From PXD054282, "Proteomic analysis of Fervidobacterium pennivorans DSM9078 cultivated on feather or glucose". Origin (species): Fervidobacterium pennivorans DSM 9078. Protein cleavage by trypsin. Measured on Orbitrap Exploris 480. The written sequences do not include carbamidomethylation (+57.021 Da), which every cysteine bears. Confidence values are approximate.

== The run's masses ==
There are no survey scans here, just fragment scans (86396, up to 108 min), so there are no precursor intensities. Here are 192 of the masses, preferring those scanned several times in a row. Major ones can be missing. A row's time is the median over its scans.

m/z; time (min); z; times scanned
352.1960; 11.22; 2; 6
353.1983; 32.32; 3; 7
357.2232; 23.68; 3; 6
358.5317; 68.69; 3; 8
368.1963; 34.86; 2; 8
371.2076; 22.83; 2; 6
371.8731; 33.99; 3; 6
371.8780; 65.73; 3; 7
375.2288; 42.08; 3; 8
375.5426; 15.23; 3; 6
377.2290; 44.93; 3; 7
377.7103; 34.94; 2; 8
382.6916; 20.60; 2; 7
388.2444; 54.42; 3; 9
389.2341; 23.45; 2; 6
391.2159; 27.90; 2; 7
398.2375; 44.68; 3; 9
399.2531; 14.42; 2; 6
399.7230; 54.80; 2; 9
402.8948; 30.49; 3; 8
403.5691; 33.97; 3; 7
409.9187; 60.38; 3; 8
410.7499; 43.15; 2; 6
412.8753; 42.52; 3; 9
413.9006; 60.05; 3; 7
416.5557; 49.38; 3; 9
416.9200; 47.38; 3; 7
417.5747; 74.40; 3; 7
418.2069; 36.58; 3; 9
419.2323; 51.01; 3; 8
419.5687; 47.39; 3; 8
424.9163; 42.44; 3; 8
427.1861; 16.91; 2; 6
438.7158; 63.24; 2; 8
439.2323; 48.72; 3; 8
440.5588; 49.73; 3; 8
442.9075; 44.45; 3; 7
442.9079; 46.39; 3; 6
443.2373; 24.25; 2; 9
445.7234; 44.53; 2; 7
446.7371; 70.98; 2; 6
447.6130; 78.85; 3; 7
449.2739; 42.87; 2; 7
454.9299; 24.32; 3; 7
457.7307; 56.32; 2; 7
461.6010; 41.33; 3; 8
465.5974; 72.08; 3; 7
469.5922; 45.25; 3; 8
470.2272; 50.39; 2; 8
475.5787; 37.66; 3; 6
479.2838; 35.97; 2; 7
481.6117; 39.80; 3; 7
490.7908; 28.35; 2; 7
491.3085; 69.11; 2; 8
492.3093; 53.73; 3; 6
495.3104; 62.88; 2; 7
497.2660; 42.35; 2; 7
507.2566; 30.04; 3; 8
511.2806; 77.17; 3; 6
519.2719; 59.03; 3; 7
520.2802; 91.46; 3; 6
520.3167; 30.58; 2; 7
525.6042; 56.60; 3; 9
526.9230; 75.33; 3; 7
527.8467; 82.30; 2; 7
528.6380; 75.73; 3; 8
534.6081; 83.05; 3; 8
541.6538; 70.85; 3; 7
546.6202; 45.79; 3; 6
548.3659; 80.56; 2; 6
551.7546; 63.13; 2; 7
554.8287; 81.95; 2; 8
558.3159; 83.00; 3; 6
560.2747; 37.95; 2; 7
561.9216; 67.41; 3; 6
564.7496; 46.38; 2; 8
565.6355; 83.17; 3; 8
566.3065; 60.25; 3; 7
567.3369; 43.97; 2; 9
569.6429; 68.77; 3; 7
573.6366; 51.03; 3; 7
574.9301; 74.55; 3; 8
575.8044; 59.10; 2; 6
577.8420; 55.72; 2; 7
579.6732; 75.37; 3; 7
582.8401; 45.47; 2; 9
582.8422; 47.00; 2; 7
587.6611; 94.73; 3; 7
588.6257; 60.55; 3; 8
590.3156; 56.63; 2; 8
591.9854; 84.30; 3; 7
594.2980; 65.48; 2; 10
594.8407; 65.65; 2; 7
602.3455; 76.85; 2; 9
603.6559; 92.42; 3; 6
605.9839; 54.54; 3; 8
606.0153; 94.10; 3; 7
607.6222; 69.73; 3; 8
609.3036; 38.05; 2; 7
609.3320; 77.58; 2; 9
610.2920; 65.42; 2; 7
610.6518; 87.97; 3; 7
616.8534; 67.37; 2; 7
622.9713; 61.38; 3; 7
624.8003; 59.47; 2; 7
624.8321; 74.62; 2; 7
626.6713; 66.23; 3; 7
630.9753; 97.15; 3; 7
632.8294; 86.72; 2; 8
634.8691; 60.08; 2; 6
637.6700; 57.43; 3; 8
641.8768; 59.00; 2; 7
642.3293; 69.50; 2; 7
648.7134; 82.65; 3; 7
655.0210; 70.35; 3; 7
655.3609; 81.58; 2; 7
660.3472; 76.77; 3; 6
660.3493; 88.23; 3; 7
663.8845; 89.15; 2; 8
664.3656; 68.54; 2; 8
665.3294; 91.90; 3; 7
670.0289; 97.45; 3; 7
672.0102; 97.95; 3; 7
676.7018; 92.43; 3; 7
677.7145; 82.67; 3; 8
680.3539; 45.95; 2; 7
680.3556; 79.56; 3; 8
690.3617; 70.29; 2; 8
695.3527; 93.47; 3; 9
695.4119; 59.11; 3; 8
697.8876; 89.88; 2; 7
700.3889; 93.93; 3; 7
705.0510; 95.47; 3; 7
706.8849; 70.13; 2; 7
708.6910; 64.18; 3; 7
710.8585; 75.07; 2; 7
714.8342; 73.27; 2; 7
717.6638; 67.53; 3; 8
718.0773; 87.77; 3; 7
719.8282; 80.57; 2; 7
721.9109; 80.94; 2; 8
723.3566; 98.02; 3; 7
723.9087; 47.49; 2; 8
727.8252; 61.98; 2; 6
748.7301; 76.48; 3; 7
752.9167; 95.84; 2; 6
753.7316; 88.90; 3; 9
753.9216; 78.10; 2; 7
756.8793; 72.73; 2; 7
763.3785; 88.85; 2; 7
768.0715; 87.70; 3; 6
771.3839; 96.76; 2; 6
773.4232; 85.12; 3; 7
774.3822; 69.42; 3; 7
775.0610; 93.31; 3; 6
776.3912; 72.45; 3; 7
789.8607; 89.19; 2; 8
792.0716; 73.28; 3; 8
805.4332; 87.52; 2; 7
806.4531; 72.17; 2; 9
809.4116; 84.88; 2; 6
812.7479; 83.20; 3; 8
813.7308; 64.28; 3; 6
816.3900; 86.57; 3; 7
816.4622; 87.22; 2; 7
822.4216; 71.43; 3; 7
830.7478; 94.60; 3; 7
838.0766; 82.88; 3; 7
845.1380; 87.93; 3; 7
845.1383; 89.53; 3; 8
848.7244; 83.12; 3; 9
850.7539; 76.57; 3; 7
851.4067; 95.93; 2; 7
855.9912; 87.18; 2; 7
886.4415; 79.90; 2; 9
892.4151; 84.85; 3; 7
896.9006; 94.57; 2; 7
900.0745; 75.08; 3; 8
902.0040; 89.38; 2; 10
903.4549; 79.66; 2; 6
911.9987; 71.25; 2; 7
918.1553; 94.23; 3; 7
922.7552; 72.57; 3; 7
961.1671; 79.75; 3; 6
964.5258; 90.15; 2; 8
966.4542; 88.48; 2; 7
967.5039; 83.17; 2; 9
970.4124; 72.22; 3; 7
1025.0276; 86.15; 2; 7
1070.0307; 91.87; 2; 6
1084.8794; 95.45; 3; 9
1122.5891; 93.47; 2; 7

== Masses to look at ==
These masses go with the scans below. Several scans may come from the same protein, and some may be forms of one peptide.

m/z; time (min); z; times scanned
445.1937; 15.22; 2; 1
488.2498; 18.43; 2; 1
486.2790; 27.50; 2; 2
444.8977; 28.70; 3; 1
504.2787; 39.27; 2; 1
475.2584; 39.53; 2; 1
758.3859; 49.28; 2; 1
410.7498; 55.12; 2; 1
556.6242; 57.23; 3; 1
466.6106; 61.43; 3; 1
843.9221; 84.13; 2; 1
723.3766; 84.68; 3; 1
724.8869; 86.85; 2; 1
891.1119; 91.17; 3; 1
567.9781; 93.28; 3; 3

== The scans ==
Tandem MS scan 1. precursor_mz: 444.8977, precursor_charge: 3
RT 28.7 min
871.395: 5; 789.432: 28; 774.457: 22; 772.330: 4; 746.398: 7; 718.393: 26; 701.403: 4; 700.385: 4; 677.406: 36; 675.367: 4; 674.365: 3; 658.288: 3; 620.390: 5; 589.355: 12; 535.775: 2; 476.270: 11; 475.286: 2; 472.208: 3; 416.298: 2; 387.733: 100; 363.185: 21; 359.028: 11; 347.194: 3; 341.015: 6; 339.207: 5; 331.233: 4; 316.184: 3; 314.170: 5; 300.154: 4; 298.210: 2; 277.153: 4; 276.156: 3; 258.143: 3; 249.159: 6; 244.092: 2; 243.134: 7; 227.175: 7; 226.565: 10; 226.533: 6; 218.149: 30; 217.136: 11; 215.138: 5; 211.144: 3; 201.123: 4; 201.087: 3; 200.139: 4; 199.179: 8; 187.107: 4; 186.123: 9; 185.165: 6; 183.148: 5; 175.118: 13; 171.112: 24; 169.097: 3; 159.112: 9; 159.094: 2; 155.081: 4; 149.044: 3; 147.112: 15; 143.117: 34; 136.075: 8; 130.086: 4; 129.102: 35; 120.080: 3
Likeliest peptide: MLENVGDVKAEK, 0.80
Source protein: DNA 3'-5' helicase (Ferpe_0950, H9UC17), if the peptide is right
Fragment assignments:
y1-H2O+ 129.10
y1+ 147.11
a2+ 217.14
y7+ 746.40
y1-NH3+ 130.09
y2-H2O+ 258.14
y2+ 276.16
y3+ 347.19
y10-H2O++ 535.78
y4+ 475.29
Probable second peptide in the scan: VAEIISEK (2+), giving b2+ 171.11, b3+ 300.15, y3+ 363.19, y4+ 476.27, y5+ 589.36, y6+ 718.39, y7+ 789.43

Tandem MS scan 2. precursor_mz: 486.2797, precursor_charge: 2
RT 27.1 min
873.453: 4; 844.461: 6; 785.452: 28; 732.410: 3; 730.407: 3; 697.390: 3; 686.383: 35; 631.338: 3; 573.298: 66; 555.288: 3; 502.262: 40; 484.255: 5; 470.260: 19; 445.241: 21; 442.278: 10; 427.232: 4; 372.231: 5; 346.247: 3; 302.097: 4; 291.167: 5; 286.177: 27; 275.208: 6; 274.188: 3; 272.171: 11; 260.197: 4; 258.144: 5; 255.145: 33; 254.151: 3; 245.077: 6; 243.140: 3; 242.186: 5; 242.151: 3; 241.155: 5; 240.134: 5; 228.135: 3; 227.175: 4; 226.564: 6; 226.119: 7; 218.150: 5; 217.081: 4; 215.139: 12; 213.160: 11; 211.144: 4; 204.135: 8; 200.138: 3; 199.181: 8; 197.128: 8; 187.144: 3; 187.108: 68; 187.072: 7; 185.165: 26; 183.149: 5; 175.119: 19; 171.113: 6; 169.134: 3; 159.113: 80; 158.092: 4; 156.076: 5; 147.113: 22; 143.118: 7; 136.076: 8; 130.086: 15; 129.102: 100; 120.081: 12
Likeliest peptide: SVVIAGPGSGK, 0.99
Source protein: DNA 3'-5' helicase (Ferpe_0950, H9UC17)
Fragment assignments:
y1-H2O+ 129.10
a2+ 159.11
b2+ 187.11
y7+ 573.30
y6+ 502.26
y8+ 686.38
y9+ 785.45
b3+ 286.18
internal VI-CO 185.17
y1+ 147.11
y5+ 445.24
y1-NH3+ 130.09
internal VI 213.16
y2+ 204.14
internal AGP 226.12
y3+ 291.17
y6-H2O+ 484.26
y5-H2O+ 427.23
y7-H2O+ 555.29
internal IAG 242.15

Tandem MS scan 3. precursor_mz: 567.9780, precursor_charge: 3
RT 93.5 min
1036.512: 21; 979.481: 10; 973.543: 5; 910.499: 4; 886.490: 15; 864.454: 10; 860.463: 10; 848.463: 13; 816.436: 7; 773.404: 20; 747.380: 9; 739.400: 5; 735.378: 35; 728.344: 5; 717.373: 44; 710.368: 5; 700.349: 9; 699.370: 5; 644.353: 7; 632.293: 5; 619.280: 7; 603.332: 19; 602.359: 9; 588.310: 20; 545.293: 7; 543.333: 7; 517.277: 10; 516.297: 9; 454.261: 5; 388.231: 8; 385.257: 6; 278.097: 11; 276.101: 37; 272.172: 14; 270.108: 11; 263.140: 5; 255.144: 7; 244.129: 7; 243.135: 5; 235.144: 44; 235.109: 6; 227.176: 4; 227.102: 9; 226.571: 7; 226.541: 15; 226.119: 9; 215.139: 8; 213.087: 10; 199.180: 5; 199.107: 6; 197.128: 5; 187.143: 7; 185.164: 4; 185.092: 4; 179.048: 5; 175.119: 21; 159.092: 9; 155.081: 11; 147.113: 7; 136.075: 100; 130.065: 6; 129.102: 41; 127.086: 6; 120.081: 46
Likeliest peptide: STDKIVELVNSMIPR, 0.99
Source protein: DNA 3'-5' helicase (Ferpe_0950, H9UC17)
Fragment assignments:
y6+ 717.37
y1+ 175.12
b7+ 773.40
y5+ 603.33
b8+ 886.49
y2+ 272.17
y6-NH3+ 700.35
y4+ 516.30
y2-NH3+ 255.14
b5+ 545.29
y7+ 816.44
b6+ 644.35
y3+ 385.26
y6-H2O+ 699.37

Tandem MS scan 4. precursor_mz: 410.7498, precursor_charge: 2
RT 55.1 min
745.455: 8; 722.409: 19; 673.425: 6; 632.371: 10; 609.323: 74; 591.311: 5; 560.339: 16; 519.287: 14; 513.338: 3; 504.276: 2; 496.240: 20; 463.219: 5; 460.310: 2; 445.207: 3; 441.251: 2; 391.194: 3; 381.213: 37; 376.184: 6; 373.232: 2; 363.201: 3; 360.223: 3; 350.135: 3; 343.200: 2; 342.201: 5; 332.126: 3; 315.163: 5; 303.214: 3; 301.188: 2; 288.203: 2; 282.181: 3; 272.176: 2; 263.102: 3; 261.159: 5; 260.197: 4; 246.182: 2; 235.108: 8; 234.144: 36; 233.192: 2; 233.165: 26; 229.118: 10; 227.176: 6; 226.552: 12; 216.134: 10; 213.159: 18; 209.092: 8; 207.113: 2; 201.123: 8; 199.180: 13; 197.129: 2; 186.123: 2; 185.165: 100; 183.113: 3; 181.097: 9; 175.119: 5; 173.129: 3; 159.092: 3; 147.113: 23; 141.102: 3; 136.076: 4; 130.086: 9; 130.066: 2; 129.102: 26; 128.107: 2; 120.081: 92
Likeliest peptide: FLSLNVK, 0.70
Source protein: DNA 3'-5' helicase (Ferpe_0950, H9UC17), if the peptide is right
Fragment assignments:
Imm-F 120.08
a2+ 233.17
y1-H2O+ 129.10
y1+ 147.11
y5+ 560.34
y1-NH3+ 130.09
y6+ 673.43
b2+ 261.16
y3+ 360.22
y3-NH3+ 343.20
y2+ 246.18

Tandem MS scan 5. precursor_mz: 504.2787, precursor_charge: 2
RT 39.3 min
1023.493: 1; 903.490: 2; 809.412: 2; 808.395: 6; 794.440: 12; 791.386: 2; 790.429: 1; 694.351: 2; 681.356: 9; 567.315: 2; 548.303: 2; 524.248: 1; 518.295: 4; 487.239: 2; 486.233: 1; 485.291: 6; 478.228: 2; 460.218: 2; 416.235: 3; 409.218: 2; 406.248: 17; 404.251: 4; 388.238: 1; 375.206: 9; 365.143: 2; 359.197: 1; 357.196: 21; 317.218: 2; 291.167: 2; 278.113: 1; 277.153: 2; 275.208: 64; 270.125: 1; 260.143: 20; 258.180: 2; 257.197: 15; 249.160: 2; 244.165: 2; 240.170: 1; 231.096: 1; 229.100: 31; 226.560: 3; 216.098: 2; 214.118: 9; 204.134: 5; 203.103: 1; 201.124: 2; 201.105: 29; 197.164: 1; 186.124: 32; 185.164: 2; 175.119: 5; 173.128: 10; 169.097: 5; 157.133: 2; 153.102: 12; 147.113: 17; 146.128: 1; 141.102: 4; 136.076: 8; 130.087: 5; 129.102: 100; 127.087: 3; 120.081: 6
Likeliest peptide: NVIYNSLGK, 0.99
Source protein: DNA 3'-5' helicase (Ferpe_0950, H9UC17)
Fragment assignments:
y1-H2O+ 129.10
a2+ 186.12
y1+ 147.11
y7+ 794.44
b2+ 214.12
y6+ 681.36
Imm-Y 136.08
y2+ 204.13
y1-NH3+ 130.09
y4+ 404.25
y5+ 518.30
y3+ 317.22
internal IYNS 478.23
internal YNS 365.14

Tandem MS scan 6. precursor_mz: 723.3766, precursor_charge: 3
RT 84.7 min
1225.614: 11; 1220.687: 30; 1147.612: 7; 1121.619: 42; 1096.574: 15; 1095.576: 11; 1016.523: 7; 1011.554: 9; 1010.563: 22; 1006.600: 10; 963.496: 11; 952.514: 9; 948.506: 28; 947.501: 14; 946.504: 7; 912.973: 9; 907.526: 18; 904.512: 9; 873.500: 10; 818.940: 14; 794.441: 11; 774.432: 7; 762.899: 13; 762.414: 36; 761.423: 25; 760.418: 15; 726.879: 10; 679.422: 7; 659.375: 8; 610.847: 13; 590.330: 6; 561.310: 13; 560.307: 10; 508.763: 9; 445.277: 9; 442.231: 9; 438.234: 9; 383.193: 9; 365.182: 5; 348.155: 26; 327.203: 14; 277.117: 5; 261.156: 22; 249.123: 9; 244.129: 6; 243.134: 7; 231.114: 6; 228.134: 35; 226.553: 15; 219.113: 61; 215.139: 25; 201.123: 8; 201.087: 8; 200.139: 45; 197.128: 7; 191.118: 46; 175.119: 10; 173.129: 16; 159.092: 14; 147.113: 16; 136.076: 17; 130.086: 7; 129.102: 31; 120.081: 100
Likeliest peptide: ELTGMLAGTFHHVCNVLLR, 0.99
Source protein: DNA 3'-5' helicase (Ferpe_0950, H9UC17)
Fragment assignments:
Imm-F 120.08
a2+ 215.14
y8+ 1010.56
internal NVL 327.20
y14++ 818.94
y17++ 963.50
y1+ 175.12
y7+ 873.50
y12++ 726.88
b4-H2O+ 383.19
y16++ 912.97
y6+ 774.43
b2+ 243.13
y9+ 1147.61

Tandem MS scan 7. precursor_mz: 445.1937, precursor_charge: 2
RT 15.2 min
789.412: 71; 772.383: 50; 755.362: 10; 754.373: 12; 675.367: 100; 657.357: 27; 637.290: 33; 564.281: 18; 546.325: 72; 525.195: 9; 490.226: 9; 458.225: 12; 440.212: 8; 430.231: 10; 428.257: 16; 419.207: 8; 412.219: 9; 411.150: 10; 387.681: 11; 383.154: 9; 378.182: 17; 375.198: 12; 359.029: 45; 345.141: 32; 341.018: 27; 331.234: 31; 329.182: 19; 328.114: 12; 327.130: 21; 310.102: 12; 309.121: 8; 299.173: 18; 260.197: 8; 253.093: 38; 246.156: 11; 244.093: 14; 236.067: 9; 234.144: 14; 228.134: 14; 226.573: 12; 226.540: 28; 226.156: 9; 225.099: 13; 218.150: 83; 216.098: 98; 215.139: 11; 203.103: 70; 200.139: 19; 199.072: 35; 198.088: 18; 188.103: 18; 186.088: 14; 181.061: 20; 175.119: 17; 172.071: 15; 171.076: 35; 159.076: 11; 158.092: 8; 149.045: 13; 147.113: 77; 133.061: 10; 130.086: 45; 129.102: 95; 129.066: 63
Likeliest peptide: DHFDEAR, 0.90
Source protein: DNA 3'-5' helicase (Ferpe_0950, H9UC17)
Fragment assignments:
b2+ 253.09
y5+ 637.29
y1+ 175.12
a2+ 225.10
y3+ 375.20
y2+ 246.16
y6++ 387.68
y4+ 490.23
y1-NH3+ 158.09

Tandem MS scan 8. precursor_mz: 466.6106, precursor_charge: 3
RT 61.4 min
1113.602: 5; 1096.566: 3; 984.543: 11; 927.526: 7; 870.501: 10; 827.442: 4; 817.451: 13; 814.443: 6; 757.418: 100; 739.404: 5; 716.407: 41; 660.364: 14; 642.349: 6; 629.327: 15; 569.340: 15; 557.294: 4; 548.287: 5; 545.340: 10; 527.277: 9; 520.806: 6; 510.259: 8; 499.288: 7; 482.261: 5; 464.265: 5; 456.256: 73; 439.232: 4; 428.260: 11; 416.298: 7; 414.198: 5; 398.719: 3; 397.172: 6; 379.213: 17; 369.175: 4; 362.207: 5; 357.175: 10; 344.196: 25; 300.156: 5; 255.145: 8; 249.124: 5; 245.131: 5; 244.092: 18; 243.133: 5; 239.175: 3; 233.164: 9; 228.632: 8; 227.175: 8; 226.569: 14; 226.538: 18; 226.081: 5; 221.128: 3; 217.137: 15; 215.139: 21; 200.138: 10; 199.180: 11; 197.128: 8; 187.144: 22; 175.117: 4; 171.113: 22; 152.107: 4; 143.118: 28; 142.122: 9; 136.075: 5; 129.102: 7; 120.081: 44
Likeliest peptide: MLILLEEKPGVR, 0.90
Source protein: DNA 3'-5' helicase (Ferpe_0950, H9UC17)
Fragment assignments:
a2+ 217.14
y4+ 428.26
y8+ 927.53
y9++ 520.81
y7+ 814.44
b2+ 245.13
y8++ 464.27
y1+ 175.12
y7-H2O++ 398.72
Probable second peptide in the scan: IGLENLPDELRK (3+), giving b2+ 171.11, y3+ 416.30, y4+ 545.34, y5+ 660.36, y6+ 757.42, y7+ 870.50, y8+ 984.54

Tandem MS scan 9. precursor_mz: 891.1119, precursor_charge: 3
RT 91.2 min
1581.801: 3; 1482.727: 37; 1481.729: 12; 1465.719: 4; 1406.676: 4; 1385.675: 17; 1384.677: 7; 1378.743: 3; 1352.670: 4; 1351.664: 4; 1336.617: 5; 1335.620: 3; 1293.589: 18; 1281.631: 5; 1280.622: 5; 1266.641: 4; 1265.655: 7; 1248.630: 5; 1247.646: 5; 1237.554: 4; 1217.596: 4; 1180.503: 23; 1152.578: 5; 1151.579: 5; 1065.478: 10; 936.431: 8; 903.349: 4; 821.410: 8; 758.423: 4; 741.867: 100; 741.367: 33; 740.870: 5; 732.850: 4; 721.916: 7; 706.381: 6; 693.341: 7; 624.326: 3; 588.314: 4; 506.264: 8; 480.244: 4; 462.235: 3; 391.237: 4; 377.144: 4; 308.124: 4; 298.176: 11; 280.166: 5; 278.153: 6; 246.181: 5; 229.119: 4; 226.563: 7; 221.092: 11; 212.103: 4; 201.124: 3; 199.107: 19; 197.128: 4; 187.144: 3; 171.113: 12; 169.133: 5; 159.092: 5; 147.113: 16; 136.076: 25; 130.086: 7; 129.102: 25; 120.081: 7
Likeliest peptide: YGSSIGLKPNFTILDEDDSIDLMK, 0.99
Source protein: DNA 3'-5' helicase (Ferpe_0950, H9UC17)
Fragment assignments:
Imm-Y 136.08
y1-H2O+ 129.10
y10+ 1180.50
y11+ 1293.59
y1+ 147.11
b2+ 221.09
y9+ 1065.48
y8+ 936.43
y4+ 506.26
y7+ 821.41
Imm-F 120.08
y1-NH3+ 130.09
b12+ 1265.66
y2+ 278.15
y6+ 706.38
b12-H2O+ 1247.65
b12-NH3+ 1248.63
y3+ 391.24
b4-H2O+ 377.14
y12+ 1406.68
y22-NH3++ 1217.60
b3+ 308.12
b13+ 1378.74
b12-H2O++ 624.33

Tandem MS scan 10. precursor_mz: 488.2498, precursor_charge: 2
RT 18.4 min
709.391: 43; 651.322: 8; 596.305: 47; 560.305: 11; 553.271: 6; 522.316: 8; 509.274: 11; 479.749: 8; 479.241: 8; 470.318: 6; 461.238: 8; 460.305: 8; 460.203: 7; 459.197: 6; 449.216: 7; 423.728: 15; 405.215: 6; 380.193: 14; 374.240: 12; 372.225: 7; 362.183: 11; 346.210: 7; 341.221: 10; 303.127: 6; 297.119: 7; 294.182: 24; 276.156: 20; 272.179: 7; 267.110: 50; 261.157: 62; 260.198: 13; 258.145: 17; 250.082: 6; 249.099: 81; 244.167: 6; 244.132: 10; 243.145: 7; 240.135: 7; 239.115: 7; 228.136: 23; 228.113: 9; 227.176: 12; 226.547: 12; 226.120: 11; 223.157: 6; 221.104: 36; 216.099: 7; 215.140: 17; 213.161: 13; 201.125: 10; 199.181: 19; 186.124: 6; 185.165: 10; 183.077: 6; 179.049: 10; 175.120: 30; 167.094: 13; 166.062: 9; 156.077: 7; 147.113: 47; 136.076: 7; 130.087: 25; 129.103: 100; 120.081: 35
Likeliest peptide: EHISSQFK, 0.95
Source protein: DNA 3'-5' helicase (Ferpe_0950, H9UC17)
Fragment assignments:
y1-H2O+ 129.10
b2-H2O+ 249.10
b2+ 267.11
y5+ 596.31
y1+ 147.11
y6+ 709.39
Imm-F 120.08
y1-NH3+ 130.09
y2+ 294.18
y7++ 423.73
b3+ 380.19
y4+ 509.27
b3-H2O+ 362.18
parent-H2O++ 479.24
a2+ 239.12
b4-H2O+ 449.22
y3-NH3+ 405.22

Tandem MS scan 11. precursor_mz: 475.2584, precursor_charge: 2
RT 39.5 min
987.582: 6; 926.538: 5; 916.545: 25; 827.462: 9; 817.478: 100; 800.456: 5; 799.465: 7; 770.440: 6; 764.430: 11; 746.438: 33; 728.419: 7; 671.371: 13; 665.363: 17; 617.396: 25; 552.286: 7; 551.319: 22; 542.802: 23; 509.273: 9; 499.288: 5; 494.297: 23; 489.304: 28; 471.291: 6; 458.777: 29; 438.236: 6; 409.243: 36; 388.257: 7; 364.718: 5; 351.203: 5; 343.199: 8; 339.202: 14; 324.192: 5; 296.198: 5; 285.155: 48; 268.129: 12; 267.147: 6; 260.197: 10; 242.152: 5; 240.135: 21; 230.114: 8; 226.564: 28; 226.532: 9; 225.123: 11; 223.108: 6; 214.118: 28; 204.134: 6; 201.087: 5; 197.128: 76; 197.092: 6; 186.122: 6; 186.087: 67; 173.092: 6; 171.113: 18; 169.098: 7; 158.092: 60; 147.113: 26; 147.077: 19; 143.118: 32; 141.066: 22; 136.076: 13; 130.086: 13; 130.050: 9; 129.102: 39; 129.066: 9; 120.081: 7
Likeliest peptide: NAVLNSFGK, 0.99
Source protein: DNA 3'-5' helicase (Ferpe_0950, H9UC17)
Fragment assignments:
b2+ 186.09
a2+ 158.09
b3+ 285.16
y1-H2O+ 129.10
y1+ 147.11
y6+ 665.36
y1-NH3+ 130.09
b3-NH3+ 268.13
y7+ 764.43
Imm-F 120.08
y2+ 204.13
y2-H2O+ 186.12
b3-H2O+ 267.15
y4+ 438.24
y3+ 351.20

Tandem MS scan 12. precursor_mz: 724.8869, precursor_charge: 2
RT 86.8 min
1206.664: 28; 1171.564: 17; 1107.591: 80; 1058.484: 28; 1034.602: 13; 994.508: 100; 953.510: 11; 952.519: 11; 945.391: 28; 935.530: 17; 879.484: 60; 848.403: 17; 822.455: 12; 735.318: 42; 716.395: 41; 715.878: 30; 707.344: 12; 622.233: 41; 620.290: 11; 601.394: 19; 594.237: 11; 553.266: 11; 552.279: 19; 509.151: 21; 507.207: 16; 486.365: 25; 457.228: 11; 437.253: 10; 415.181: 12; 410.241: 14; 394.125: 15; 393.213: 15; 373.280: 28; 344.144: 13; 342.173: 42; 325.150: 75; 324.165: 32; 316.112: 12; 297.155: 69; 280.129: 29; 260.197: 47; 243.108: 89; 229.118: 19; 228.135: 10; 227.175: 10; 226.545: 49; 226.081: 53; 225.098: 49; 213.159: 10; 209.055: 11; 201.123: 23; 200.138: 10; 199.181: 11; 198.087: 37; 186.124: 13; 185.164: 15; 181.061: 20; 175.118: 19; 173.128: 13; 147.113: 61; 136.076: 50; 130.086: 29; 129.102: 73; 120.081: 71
Likeliest peptide: QNVLDYDDLLLK, 0.99
Source protein: DNA 3'-5' helicase (Ferpe_0950, H9UC17)
Fragment assignments:
y8+ 994.51
b2+ 243.11
y9+ 1107.59
b3-NH3+ 325.15
y1-H2O+ 129.10
y1+ 147.11
y7+ 879.48
b2-NH3+ 226.08
Imm-Y 136.08
b2-H2O+ 225.10
y2+ 260.20
b3+ 342.17
b3-H2O+ 324.17
parent-H2O++ 715.88
y1-NH3+ 130.09
y3+ 373.28
b9-H2O+ 1058.48
b8-H2O+ 945.39
y10+ 1206.66
y4+ 486.37
internal LD-CO 201.12
internal DYDD 509.15
internal LD 229.12
y5+ 601.39
b5-H2O+ 552.28
b10-H2O+ 1171.56
internal LDYD 507.21
internal VL-CO 185.16
internal DYD 394.13
internal DDL 344.14
b5-NH3+ 553.27
internal LL-CO 199.18
internal DDLL 457.23
b4-H2O+ 437.25
internal VL 213.16
internal LL 227.18

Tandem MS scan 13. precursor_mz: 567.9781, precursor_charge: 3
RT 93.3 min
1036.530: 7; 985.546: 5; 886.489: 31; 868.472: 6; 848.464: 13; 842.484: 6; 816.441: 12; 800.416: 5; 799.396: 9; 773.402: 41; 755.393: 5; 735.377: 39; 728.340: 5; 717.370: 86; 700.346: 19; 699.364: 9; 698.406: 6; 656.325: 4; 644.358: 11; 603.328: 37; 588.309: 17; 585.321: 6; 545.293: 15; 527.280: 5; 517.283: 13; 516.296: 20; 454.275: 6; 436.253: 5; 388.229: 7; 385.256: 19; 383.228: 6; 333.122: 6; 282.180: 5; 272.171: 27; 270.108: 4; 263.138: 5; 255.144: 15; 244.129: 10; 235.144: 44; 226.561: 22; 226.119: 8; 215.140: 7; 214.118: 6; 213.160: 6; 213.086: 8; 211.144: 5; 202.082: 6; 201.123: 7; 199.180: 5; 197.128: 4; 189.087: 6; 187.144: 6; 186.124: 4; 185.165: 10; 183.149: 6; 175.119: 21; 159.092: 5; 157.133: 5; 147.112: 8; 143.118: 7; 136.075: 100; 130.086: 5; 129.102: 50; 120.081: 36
The same precursor as scan 3 and at about the same time. Shared peaks include scan 3's b8+, y1+, y2+, y3+, y4+, y5+, y6+ and y7+.
Likeliest peptide: STDKIVELVNSMIPR, 0.99
Source protein: DNA 3'-5' helicase (Ferpe_0950, H9UC17)
Fragment assignments:
y6+ 717.37
b7+ 773.40
y5+ 603.33
b8+ 886.49
y2+ 272.17
y1+ 175.12
y4+ 516.30
y6-NH3+ 700.35
y3+ 385.26
y2-NH3+ 255.14
b5+ 545.29
y7+ 816.44
b6+ 644.36
internal IV-CO 185.17
internal DK 244.13
y6-H2O+ 699.36
y5-H2O+ 585.32
internal NSM 333.12
internal IP-CO 183.15
internal NS 202.08
internal IV 213.16
b2+ 189.09
internal VN 214.12
b8-H2O+ 868.47
internal IP 211.14
b7-H2O+ 755.39
b9+ 985.55
b5-H2O+ 527.28
internal VN-CO 186.12

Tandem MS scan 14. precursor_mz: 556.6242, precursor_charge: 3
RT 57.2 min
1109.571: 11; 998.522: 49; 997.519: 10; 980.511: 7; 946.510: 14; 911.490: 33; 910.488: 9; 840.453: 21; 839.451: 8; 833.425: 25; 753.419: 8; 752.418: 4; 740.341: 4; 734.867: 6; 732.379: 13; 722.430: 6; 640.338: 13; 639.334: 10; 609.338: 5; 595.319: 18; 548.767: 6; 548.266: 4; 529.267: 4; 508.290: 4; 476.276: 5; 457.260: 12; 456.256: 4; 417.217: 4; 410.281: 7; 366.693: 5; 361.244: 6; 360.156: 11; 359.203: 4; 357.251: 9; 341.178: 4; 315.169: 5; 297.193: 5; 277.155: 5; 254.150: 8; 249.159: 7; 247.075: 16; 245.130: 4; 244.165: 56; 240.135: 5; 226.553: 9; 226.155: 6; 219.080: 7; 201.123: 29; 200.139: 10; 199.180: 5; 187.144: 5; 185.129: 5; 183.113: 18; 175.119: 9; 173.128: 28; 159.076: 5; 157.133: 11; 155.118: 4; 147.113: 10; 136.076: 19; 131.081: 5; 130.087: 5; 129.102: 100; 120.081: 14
Likeliest peptide: AKDMLYITHSVFSR, 0.99
Source protein: DNA 3'-5' helicase (Ferpe_0950, H9UC17)
Fragment assignments:
y7+ 833.43
Imm-Y 136.08
b2-NH3+ 183.11
y5+ 595.32
y8+ 946.51
Imm-F 120.08
y6+ 732.38
y9+ 1109.57
internal DML 360.16
b2+ 200.14
y1+ 175.12
y12++ 734.87
b3+ 315.17
y6++ 366.69
y7++ 417.22
y4+ 508.29
Probable second peptide in the scan: ISASIYDTLK (2+), giving y1+ 147.11, b2+ 201.12, y3+ 361.24, y5+ 639.33, y6+ 752.42, y7+ 839.45, y8+ 910.49, y9+ 997.52

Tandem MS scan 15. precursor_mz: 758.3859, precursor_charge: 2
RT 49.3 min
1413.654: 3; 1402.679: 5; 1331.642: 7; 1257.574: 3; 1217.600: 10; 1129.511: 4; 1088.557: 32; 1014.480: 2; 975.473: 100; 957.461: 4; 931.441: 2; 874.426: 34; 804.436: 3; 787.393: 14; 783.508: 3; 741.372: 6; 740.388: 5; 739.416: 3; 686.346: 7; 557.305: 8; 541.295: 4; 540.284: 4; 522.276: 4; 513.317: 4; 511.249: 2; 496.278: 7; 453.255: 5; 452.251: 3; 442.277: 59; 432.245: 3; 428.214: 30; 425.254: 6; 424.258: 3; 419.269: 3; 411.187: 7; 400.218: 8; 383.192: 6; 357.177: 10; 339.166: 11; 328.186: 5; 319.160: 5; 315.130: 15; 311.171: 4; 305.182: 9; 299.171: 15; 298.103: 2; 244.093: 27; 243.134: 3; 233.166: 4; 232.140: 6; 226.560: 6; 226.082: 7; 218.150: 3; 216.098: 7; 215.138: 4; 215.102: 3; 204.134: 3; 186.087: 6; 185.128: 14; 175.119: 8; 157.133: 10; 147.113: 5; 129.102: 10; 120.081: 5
Likeliest peptide: IANEITSTEDPIGR, 0.99
Source protein: DNA 3'-5' helicase (Ferpe_0950, H9UC17)
Fragment assignments:
y9+ 975.47
y4+ 442.28
y8+ 874.43
y10+ 1088.56
b4+ 428.21
internal NE 244.09
b3+ 299.17
internal ANE 315.13
y7+ 787.39
b2+ 185.13
internal NEI-H2O 339.17
a2+ 157.13
internal NEI 357.18
y11+ 1217.60
a4+ 400.22
y5+ 557.31
y1+ 175.12
y6+ 686.35
internal NE-CO 216.10
b4-NH3+ 411.19
y12+ 1331.64
internal NE-H2O 226.08
internal DPIG 383.19
internal AN 186.09
y2+ 232.14
y4-NH3+ 425.25
y13+ 1402.68
y9-H2O+ 957.46
b5+ 541.30
internal IT 215.14
internal EI 243.13

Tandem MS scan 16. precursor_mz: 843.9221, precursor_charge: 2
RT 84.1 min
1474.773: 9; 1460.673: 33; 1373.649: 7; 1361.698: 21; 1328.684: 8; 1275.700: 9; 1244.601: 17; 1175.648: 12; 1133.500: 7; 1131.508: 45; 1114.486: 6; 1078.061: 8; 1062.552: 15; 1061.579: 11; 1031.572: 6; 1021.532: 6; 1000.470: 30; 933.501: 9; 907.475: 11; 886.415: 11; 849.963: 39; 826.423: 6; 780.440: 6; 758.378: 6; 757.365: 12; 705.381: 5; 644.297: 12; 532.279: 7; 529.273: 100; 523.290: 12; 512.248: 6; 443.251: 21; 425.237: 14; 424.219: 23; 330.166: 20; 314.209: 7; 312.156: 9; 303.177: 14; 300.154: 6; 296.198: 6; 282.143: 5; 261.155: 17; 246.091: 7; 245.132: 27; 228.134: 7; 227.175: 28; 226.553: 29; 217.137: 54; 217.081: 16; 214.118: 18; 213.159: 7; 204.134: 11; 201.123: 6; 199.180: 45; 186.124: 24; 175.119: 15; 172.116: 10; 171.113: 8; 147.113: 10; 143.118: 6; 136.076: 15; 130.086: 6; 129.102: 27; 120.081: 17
Likeliest peptide: IISEIMNELDPEQR, 0.99
Source protein: DNA 3'-5' helicase (Ferpe_0950, H9UC17)
Fragment assignments:
y4+ 529.27
internal IM-CO 217.14
a2+ 199.18
y9+ 1131.51
y12+ 1460.67
y8+ 1000.47
b2+ 227.18
internal IM 245.13
b4+ 443.25
internal ISE 330.17
y10+ 1244.60
internal SE 217.08
y1+ 175.12
y2+ 303.18
b4-H2O+ 425.24
y5+ 644.30
y7+ 886.42
internal ISE-H2O 312.16
b3+ 314.21
y11+ 1373.65
internal MN 246.09
b3-H2O+ 296.20
y4-NH3+ 512.25
internal IS 201.12
y9-NH3+ 1114.49

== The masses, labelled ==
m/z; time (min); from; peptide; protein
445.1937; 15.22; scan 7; DHFDEAR; DNA 3'-5' helicase (H9UC17)
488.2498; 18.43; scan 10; EHISSQFK; DNA 3'-5' helicase (H9UC17)
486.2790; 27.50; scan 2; SVVIAGPGSGK; DNA 3'-5' helicase (H9UC17)
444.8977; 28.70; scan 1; MLENVGDVKAEK (uncertain); DNA 3'-5' helicase (H9UC17), if the peptide is right
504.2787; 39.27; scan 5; NVIYNSLGK; DNA 3'-5' helicase (H9UC17)
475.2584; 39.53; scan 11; NAVLNSFGK; DNA 3'-5' helicase (H9UC17)
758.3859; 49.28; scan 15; IANEITSTEDPIGR; DNA 3'-5' helicase (H9UC17)
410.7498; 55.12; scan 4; FLSLNVK (uncertain); DNA 3'-5' helicase (H9UC17), if the peptide is right
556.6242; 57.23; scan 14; AKDMLYITHSVFSR; DNA 3'-5' helicase (H9UC17)
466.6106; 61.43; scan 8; MLILLEEKPGVR; DNA 3'-5' helicase (H9UC17)
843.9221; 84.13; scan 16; IISEIMNELDPEQR; DNA 3'-5' helicase (H9UC17)
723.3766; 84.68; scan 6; ELTGMLAGTFHHVCNVLLR; DNA 3'-5' helicase (H9UC17)
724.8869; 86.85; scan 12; QNVLDYDDLLLK; DNA 3'-5' helicase (H9UC17)
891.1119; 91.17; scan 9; YGSSIGLKPNFTILDEDDSIDLMK; DNA 3'-5' helicase (H9UC17)
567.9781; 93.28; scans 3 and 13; STDKIVELVNSMIPR; DNA 3'-5' helicase (H9UC17)

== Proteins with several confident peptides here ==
- Scans 2, 3, 5, 6, 7, 8, 9, 10, 11, 12, 13, 14, 15 and 16: 13 peptides of DNA 3'-5' helicase (Ferpe_0950, H9UC17). These scans cover residues 22-55, 100-118, 120-143, 211-242, 309-323, 347-353, 447-460, 476-484 and 607-620 of its 648 residues. Scans 1 and 4 may belong here too.